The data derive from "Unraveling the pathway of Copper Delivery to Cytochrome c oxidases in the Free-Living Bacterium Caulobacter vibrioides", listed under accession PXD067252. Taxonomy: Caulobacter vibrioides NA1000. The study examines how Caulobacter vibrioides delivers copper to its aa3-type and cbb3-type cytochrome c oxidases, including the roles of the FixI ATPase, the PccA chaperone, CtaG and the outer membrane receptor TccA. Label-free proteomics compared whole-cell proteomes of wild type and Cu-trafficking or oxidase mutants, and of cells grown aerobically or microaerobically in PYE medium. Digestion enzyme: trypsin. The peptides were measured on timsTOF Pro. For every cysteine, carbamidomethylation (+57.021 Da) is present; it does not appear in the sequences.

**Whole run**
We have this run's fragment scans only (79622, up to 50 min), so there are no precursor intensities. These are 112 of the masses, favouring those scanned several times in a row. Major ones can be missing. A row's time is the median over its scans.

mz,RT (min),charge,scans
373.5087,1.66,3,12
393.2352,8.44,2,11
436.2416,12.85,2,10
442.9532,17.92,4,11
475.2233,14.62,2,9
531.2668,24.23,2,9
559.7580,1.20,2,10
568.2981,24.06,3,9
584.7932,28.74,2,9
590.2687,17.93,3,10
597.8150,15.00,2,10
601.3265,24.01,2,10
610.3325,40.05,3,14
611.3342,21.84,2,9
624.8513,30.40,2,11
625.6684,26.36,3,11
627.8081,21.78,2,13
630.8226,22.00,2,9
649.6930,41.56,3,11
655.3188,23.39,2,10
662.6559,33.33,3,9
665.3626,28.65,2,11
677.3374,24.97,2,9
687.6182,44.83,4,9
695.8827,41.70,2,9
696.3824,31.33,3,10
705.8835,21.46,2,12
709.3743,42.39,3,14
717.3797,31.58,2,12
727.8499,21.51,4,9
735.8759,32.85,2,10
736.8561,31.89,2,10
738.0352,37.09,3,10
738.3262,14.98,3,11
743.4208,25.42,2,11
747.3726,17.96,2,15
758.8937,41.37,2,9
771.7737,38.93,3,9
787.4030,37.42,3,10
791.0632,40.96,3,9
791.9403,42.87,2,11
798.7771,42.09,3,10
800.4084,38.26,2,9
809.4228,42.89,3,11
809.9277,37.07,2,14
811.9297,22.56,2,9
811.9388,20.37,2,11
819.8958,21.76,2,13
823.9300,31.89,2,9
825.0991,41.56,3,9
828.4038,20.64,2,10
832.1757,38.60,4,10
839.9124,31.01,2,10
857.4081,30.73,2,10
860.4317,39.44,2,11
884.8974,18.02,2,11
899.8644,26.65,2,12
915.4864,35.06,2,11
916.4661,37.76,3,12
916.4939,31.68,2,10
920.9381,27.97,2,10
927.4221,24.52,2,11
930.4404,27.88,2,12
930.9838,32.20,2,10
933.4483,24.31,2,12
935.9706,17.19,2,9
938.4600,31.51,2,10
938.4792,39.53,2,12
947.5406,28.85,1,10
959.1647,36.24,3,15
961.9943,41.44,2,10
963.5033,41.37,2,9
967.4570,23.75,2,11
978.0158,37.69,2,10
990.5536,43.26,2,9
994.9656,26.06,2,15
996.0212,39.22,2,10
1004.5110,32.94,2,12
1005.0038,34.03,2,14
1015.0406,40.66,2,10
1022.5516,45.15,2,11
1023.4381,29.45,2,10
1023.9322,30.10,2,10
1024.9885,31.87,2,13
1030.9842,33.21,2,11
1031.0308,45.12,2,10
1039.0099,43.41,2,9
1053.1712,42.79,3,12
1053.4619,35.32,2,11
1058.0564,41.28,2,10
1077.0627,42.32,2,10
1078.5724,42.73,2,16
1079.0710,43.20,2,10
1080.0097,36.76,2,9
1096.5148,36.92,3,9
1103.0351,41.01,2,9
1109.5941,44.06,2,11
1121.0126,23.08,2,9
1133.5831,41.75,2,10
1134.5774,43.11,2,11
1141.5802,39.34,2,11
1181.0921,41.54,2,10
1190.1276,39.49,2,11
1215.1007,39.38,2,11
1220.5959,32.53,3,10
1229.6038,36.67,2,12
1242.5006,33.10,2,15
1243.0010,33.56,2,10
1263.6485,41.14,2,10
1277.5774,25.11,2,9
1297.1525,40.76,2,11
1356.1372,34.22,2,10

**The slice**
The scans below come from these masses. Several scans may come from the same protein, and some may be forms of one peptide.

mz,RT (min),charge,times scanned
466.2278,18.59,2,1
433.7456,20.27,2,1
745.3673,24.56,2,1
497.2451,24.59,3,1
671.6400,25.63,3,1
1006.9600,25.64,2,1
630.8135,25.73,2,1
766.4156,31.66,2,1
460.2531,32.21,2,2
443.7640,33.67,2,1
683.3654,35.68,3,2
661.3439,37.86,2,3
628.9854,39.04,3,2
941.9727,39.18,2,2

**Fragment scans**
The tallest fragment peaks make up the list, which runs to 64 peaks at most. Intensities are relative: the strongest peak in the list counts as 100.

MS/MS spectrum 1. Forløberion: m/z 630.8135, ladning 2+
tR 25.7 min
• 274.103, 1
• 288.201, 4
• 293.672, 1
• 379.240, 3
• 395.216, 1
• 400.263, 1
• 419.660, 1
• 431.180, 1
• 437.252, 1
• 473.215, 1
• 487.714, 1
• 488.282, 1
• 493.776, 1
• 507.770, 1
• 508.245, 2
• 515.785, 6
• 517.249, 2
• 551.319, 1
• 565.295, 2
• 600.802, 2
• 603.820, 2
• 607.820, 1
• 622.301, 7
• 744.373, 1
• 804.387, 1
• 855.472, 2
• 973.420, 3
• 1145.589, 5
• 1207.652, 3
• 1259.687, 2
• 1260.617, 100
Labelled peaks:
- p, 1260.62
- p-NH3²⁺, 622.30
- y9²⁺, 515.79
- y10, 1145.59
- y2, 288.20
- b9, 973.42
- y6²⁺, 379.24
- y7-NH3, 855.47
- y4, 488.28
- a3, 274.10
Rank 1: DDASDLRAEIR
Confidence: confident
Alternative assignments: n/a
Source protein: GTP 3',8-cyclase (moaA, Q9AC48)

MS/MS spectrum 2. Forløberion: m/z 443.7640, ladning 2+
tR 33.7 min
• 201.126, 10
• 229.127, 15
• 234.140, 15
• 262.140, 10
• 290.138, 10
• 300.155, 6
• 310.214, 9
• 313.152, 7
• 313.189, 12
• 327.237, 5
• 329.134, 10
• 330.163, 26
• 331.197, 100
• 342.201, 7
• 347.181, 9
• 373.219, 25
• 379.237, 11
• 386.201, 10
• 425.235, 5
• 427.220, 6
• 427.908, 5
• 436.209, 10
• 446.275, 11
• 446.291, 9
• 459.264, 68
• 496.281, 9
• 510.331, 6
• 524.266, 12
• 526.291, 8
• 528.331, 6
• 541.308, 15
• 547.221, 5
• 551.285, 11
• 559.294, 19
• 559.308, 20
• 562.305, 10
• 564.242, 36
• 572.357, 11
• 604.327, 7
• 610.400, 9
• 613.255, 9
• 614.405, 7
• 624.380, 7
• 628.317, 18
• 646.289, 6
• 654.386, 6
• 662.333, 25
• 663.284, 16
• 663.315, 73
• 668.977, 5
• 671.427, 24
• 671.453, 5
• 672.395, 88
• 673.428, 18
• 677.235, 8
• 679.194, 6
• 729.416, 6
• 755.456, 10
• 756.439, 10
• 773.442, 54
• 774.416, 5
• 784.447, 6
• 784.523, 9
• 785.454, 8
Labelled peaks:
- y3, 331.20
- y6, 672.40
- y7, 773.44
- TLD internal, 330.16
- y5, 559.31
- y5-H2O, 541.31
- y3-H2O, 313.19
- b3-H2O, 310.21
- LDI internal, 342.20
- y6-H2O, 654.39
- b4-H2O, 425.24
Rank 1: LTLDIPSK
Confidence: fairly confident
Alternative assignments: n/a
Source protein: non-reducing end alpha-L-arabinofuranosidase (abfA, A0A0H3C6Q9)

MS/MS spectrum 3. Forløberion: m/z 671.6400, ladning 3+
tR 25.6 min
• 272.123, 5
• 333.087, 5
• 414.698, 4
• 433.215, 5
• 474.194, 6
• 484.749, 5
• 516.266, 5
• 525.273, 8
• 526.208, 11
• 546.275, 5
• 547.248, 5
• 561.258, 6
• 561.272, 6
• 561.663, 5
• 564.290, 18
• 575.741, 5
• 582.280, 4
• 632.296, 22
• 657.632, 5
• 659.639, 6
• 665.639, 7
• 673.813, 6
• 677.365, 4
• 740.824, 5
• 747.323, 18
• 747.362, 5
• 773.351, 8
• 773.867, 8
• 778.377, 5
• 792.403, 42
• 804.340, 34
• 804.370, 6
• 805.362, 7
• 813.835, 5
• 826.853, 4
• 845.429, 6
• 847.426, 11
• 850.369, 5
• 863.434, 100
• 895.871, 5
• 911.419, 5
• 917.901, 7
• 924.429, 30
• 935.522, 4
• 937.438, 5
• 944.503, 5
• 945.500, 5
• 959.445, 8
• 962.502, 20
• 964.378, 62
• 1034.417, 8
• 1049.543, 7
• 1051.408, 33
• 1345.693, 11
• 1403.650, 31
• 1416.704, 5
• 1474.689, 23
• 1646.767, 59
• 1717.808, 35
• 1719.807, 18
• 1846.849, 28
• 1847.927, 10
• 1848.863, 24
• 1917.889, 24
Labelled peaks:
- b8, 863.43
- y9, 964.38
- b7, 792.40
- y8, 804.34
- y10, 1051.41
- y6, 632.30
- b9, 962.50
- y7, 747.32
- b5, 564.29
- y10²⁺, 526.21
- b10²⁺, 525.27
- p-H2O³⁺, 665.64
- b10, 1049.54
- y5, 561.26
- b8-H2O, 845.43
- b9-H2O, 944.50
- b9-H2O+i, 945.50
- b10-H2O²⁺, 516.27
- b5-H2O, 546.28
- CGD internal, 333.09
- y11²⁺, 575.74
- b6, 677.37
Rank 1: QHQAVLDAVSCGDAEGAER
Confidence: confident
Alternative assignments: n/a
Source protein: Transcriptional regulator vanR (vanR, A0A0H3C9V9)

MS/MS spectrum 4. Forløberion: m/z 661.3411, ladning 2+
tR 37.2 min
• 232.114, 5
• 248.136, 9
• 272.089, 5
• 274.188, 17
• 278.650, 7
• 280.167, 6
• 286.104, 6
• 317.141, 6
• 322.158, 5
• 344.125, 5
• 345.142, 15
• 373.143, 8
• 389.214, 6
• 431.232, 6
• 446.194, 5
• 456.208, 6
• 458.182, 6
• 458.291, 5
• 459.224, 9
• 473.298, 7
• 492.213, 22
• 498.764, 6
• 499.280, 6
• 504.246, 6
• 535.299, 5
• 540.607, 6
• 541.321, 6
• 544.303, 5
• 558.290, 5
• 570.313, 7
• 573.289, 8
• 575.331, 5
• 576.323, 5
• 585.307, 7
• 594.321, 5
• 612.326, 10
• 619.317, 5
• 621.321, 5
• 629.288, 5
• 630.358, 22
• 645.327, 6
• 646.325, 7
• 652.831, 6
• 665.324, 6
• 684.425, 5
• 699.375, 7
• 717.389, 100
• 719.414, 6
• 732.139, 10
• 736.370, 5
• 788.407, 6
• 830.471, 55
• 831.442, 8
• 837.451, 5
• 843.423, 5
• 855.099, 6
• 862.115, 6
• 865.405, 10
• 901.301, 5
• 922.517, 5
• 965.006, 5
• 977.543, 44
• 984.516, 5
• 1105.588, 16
Labelled peaks:
- y6, 717.39
- y7, 830.47
- y8, 977.54
- y5, 630.36
- b4, 492.21
- y2, 274.19
- b3, 345.14
- y6-H2O, 699.38
- p-NH3²⁺, 652.83
- y3, 389.21
- DQFL internal, 504.25
- y9-H2O²⁺, 544.30
Rank 1: TDQFLSLQDVR
Confidence: confident
Alternative assignments: n/a
Source protein: GTP 3',8-cyclase (moaA, Q9AC48)

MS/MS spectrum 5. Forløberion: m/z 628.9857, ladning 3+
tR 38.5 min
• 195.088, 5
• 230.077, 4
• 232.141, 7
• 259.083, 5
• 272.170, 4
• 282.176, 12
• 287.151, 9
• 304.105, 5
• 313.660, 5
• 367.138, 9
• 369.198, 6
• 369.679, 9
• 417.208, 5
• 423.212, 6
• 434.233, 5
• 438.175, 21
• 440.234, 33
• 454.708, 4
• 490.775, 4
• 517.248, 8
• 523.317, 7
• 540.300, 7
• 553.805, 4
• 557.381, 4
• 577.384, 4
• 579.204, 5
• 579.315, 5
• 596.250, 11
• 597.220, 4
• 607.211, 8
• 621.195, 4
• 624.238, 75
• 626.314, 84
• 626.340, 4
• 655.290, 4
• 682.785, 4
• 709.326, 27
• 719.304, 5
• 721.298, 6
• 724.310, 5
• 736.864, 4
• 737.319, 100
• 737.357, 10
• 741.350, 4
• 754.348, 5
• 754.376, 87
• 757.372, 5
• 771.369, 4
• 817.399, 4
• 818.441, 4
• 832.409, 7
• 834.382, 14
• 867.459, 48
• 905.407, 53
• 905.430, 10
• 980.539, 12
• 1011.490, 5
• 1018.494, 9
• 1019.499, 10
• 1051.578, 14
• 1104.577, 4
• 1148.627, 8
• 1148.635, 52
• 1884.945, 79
Labelled peaks:
- b7, 737.32
- y6, 754.38
- y5, 626.31
- p, 1884.95
- b6, 624.24
- b9, 905.41
- y10, 1148.64
- y7, 867.46
- y4, 440.23
- a7, 709.33
- b4, 438.18
- y9, 1051.58
- b8, 834.38
- y8, 980.54
- y6-NH3, 737.36
- b10+i, 1019.50
- b3, 367.14
- b10, 1018.49
- b6-NH3, 607.21
- y2, 232.14
- y3, 369.20
- y4-NH3, 423.21
- y7²⁺, 434.23
- b7-H2O, 719.30
- b6-NH3²⁺, 304.11
- HG internal, 195.09
- y5²⁺, 313.66
- y8²⁺, 490.78
- DN internal, 230.08
Rank 1: HDNAGEIPALIQWAHGR
Confidence: confident
Alternative assignments: n/a
Source protein: GTP 3',8-cyclase (moaA, Q9AC48)

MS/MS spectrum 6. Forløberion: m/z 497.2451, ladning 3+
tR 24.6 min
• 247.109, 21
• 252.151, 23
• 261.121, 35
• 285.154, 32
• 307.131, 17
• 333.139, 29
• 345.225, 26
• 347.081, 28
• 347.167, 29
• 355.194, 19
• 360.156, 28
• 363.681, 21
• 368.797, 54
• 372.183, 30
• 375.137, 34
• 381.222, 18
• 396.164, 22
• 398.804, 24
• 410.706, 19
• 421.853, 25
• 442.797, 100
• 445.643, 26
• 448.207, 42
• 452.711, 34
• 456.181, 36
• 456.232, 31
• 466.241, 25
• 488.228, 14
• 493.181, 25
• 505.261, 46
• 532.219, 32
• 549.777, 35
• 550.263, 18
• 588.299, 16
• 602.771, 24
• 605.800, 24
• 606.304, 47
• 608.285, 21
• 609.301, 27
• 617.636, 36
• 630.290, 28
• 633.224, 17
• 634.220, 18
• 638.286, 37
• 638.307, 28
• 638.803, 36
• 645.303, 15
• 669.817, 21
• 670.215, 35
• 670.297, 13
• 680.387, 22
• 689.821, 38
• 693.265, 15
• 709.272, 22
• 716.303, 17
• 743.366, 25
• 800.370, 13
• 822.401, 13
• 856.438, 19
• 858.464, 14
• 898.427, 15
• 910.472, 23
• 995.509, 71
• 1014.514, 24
Labelled peaks:
- y5, 606.30
- y4, 505.26
- y11²⁺+i, 638.80
- y10-NH3²⁺, 549.78
- y6²⁺, 372.18
- y11²⁺, 638.31
- y3, 345.23
- y6, 743.37
- y9, 1014.51
- y7, 856.44
- y5-H2O, 588.30
- y4-NH3, 488.23
Rank 1: LTCTGTLHTCLGR
Confidence: confident
Alternative assignments: n/a
Source protein: GTP 3',8-cyclase (moaA, Q9AC48)

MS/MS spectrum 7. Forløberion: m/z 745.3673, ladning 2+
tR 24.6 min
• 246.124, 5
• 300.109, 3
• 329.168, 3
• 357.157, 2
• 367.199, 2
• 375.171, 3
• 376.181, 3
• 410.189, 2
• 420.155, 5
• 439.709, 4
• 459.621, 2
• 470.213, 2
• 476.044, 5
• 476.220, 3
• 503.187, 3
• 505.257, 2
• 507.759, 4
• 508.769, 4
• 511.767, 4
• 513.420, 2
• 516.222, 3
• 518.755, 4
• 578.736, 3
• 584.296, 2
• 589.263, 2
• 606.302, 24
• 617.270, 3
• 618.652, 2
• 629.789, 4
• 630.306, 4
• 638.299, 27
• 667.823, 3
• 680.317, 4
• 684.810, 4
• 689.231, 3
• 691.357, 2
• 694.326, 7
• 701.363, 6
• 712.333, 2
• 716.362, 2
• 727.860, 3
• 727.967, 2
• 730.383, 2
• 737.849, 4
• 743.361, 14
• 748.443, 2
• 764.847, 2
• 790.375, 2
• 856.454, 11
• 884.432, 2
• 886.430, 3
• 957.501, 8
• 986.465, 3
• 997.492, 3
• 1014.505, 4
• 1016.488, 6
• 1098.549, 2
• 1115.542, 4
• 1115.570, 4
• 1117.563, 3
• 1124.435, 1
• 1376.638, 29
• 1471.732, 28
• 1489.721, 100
Same neutral mass as scan 6, in a different charge state and at about the same time. The peaks in common include that scan's y4, y5, y6, y7, y9 and y11²⁺.
Labelled peaks:
- p, 1489.72
- y12, 1376.64
- y11²⁺, 638.30
- y5, 606.30
- y6, 743.36
- y7, 856.45
- y8, 957.50
- TCTG internal, 420.16
- y9, 1014.51
- y10, 1115.57
- y9²⁺, 507.76
- y12-NH3²⁺, 680.32
- b11²⁺, 629.79
- b4, 476.22
- b3, 375.17
- y9-NH3, 997.49
- b3-H2O, 357.16
- y4, 505.26
- b8, 884.43
- y10-NH3, 1098.55
Rank 1: LTCTGTLHTCLGR
Confidence: confident
Alternative assignments: n/a
Source protein: GTP 3',8-cyclase (moaA, Q9AC48)

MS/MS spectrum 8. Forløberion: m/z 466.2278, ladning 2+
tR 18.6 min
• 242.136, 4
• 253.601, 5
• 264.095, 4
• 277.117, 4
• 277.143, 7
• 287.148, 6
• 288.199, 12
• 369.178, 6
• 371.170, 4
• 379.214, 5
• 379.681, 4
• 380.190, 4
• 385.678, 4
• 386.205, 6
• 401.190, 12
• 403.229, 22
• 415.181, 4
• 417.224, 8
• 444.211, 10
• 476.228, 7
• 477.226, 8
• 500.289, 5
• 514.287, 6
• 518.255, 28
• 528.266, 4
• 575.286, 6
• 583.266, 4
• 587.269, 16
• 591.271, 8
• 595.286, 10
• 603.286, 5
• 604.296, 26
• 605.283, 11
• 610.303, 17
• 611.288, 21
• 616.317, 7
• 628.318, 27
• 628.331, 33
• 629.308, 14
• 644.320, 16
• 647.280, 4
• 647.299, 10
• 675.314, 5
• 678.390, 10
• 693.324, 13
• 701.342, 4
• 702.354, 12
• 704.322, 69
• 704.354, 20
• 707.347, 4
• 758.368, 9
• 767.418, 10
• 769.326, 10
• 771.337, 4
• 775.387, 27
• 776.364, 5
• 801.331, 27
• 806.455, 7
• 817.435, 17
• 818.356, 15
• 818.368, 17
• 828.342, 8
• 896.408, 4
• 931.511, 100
Labelled peaks:
- y6, 704.32
- y4, 518.26
- y7-NH3, 801.33
- y3, 403.23
- y7, 818.37
- y5, 647.30
- y3-NH3, 386.21
- GEDL internal, 415.18
Rank 1: LNGEDLDR
Confidence: confident
Alternative assignments: n/a
Source protein: Transcriptional regulator vanR (vanR, A0A0H3C9V9)

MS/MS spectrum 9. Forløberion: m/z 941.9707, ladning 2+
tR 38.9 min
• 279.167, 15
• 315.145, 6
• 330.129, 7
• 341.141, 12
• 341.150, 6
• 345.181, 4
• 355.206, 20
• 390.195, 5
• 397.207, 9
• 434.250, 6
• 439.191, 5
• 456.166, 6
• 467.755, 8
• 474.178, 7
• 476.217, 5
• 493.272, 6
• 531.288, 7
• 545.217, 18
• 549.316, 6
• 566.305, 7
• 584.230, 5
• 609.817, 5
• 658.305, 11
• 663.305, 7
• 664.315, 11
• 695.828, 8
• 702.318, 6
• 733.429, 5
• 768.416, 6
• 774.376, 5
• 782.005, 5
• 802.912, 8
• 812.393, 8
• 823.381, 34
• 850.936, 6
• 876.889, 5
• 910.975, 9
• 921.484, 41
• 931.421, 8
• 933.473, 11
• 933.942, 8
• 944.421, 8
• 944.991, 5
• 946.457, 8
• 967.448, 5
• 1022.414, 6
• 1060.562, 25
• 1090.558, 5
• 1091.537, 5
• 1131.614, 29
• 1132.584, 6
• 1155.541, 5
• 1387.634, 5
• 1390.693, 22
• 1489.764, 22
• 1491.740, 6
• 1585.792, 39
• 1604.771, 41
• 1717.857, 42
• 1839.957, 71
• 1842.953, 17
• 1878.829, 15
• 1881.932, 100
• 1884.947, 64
Labelled peaks:
- b17, 1717.86
- b16, 1604.77
- y8, 823.38
- b11, 1131.61
- b10, 1060.56
- b14, 1390.69
- b15, 1489.76
- b3, 355.21
- y2, 279.17
- p-NH3²⁺, 933.47
- DVD internal, 330.13
- b11²⁺, 566.31
- b4-H2O, 434.25
- b5, 549.32
- y4, 493.27
- y11, 1090.56
- b12²⁺, 609.82
Rank 1: RPTPPPM(ox)PAVASGDVDLF
Confidence: confident
Alternative assignments: n/a
Source protein: Probable chemoreceptor glutamine deamidase CheD (cheD, B8GZ98)

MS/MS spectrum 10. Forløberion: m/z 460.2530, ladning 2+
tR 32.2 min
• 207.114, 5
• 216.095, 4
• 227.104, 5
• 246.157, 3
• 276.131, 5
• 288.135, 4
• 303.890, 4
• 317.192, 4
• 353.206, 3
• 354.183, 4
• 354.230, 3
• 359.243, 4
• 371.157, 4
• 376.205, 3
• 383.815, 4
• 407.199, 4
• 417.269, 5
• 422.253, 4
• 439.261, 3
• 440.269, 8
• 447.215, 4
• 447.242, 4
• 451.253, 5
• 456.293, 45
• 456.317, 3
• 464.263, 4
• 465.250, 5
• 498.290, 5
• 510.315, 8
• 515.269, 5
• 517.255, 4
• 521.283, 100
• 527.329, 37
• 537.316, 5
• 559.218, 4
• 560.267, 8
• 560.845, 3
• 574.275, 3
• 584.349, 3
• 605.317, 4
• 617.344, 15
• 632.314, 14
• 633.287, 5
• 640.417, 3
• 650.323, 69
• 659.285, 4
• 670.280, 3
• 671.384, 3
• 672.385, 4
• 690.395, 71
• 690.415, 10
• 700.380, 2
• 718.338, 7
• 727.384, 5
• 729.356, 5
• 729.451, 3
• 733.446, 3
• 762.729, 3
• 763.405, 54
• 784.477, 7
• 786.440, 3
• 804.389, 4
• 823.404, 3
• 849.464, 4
Labelled peaks:
- y5, 521.28
- y6, 650.32
- y7, 763.41
- y6-H2O, 632.31
- p-H2O²⁺, 451.25
- GFA internal, 276.13
- b8-H2O, 727.38
- y6-NH3, 633.29
- y3, 317.19
- y4, 464.26
- y4-NH3, 447.24
- y2, 246.16
Rank 1: GVLEGFAAR
Confidence: confident
Alternative assignments: n/a
Source protein: Transcriptional regulator vanR (vanR, A0A0H3C9V9)

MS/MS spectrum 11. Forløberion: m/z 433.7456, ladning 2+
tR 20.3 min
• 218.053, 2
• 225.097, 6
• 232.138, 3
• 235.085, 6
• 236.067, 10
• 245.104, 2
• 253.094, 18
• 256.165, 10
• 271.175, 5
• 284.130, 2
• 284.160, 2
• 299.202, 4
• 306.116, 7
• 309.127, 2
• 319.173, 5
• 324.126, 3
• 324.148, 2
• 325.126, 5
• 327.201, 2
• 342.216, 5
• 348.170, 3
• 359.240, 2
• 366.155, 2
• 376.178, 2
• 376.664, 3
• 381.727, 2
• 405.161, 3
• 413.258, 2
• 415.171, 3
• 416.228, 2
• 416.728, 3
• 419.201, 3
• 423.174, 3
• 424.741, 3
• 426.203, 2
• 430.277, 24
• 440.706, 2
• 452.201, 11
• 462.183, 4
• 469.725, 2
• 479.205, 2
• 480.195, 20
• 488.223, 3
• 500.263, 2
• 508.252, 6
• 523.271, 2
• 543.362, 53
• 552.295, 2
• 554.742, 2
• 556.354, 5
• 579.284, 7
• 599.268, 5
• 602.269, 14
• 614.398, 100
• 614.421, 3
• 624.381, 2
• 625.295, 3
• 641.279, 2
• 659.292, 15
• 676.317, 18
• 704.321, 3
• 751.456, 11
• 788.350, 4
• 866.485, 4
Labelled peaks:
- y6, 614.40
- y5, 543.36
- y4, 430.28
- b2, 253.09
- y7, 751.46
- ALA internal, 256.17
- b3-H2O, 306.12
- b6, 579.28
- a2, 225.10
- b5, 508.25
- b2-H2O, 235.09
- y2-NH3, 271.18
- y3-NH3, 342.22
- p, 866.49
- b3, 324.13
- b4-H2O, 419.20
- p-H2O²⁺, 424.74
- ALAA internal, 327.20
- y3, 359.24
Rank 1: DHALAAIR
Confidence: confident
Alternative assignments: n/a
Source protein: Transcriptional regulator vanR (vanR, A0A0H3C9V9)

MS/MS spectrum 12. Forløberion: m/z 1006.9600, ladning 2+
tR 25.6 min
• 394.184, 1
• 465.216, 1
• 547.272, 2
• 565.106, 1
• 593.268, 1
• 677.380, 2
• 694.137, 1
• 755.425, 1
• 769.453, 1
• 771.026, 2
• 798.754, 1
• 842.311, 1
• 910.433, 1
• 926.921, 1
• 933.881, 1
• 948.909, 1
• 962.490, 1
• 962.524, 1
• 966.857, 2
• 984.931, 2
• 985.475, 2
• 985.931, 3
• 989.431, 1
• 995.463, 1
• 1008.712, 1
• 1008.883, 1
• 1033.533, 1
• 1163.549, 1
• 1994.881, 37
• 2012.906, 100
Labelled peaks:
- p, 2012.91
- b5-NH3, 547.27
- b6, 677.38
- b9, 962.49
- b4, 465.22
- b3, 394.18
Rank 1: QHQAVLDAVSCGDAEGAER
Confidence: tentative
Alternative assignments: n/a
Source protein: Transcriptional regulator vanR (vanR, A0A0H3C9V9), if the peptide is right

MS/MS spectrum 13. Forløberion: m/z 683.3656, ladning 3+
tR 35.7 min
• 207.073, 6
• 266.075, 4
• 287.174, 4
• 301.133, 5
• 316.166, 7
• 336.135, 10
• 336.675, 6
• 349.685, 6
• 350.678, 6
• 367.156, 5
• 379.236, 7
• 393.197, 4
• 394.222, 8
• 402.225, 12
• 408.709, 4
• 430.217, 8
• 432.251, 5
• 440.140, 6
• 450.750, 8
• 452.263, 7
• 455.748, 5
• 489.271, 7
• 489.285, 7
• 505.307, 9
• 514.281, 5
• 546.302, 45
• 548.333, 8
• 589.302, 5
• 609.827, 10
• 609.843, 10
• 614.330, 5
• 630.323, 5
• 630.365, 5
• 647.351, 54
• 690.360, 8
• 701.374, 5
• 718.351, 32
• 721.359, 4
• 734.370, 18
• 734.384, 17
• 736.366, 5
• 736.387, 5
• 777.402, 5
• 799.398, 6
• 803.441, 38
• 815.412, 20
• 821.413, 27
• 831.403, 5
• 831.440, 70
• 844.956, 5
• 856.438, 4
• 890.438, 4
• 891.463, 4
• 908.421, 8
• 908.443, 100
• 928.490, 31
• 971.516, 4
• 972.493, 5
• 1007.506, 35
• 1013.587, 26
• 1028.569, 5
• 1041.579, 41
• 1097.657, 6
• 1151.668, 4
Labelled peaks:
- y10, 908.44
- b7, 831.44
- y7, 647.35
- y6, 546.30
- b9, 1041.58
- a7, 803.44
- y11, 1007.51
- b6, 718.35
- b8, 928.49
- y9, 821.41
- y8, 734.38
- a6, 690.36
- y5, 489.27
- y3-NH3, 316.17
- b6-H2O²⁺, 350.68
- y7-NH3, 630.32
- b4-H2O, 514.28
- b13²⁺, 701.37
- b8-H2O²⁺, 455.75
- b11²⁺, 614.33
- y4, 432.25
- y10-H2O, 890.44
Rank 1: FLRDEGIPIVSSSTGGVSAR
Confidence: confident
Alternative assignments: n/a
Source protein: Probable chemoreceptor glutamine deamidase CheD (cheD, B8GZ98)

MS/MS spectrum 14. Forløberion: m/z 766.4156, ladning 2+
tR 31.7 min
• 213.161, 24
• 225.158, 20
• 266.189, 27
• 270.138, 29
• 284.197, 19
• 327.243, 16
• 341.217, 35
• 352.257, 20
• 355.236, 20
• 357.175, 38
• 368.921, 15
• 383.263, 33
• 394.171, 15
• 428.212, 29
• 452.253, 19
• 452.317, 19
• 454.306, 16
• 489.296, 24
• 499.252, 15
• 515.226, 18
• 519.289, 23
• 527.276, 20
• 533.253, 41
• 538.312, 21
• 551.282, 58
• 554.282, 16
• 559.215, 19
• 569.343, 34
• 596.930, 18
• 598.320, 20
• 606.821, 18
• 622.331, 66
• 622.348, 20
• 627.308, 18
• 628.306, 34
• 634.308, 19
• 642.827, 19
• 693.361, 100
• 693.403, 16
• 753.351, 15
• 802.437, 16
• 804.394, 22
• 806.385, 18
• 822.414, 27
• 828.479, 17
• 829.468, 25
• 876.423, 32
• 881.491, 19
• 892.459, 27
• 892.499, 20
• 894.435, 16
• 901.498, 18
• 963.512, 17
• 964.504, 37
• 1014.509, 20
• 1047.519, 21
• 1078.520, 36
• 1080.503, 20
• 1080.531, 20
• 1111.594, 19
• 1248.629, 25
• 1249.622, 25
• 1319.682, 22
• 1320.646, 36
Labelled peaks:
- y7, 693.36
- y6, 622.33
- y5, 551.28
- AGID internal, 357.18
- b11-NH3, 964.50
- y11, 1078.52
- b4, 341.22
- b3-H2O, 266.19
- y9, 892.46
- y13, 1248.63
- y13+i, 1249.62
- b2, 213.16
- y8-NH3, 804.39
- y14, 1319.68
- IAGI internal, 355.24
- b7-H2O, 622.35
- b10-H2O, 892.50
- b3, 284.20
- y10, 963.51
- b8-H2O, 693.40
- b5, 454.31
Rank 1: VIAGIDAAQAAGM(ox)TVK
Confidence: confident
Alternative assignments: n/a
Source protein: GTP 3',8-cyclase (moaA, Q9AC48)

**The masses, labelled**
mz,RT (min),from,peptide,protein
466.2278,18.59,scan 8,LNGEDLDR,vanR
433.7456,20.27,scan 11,DHALAAIR,vanR
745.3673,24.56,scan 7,LTCTGTLHTCLGR,moaA
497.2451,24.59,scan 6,LTCTGTLHTCLGR,moaA
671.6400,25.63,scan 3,QHQAVLDAVSCGDAEGAER,vanR
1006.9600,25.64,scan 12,QHQAVLDAVSCGDAEGAER (uncertain),"vanR, if the peptide is right"
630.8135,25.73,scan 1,DDASDLRAEIR,moaA
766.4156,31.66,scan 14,VIAGIDAAQAAGM(ox)TVK,moaA
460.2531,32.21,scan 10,GVLEGFAAR,vanR
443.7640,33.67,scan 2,LTLDIPSK,abfA
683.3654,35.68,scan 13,FLRDEGIPIVSSSTGGVSAR,cheD
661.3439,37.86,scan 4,TDQFLSLQDVR,moaA
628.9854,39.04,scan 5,HDNAGEIPALIQWAHGR,moaA
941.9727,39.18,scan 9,RPTPPPM(ox)PAVASGDVDLF,cheD

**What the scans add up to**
- Scans 1, 4, 5, 6, 7 and 14: 5 peptides of GTP 3',8-cyclase (moaA, Q9AC48). These scans cover residues 163-178, 186-202, 222-232 and 283-306 of its 349 residues.
- Scans 3, 8, 10 and 11: 4 peptides of Transcriptional regulator vanR (vanR, A0A0H3C9V9). These scans cover residues 86-94, 125-132, 191-209 and 213-220 of its 244 residues. Scan 12 may belong here too.
- Scans 9 and 13: 2 peptides of Probable chemoreceptor glutamine deamidase CheD (cheD, B8GZ98). These scans cover residues 124-143 and 170-187 of its 187 residues.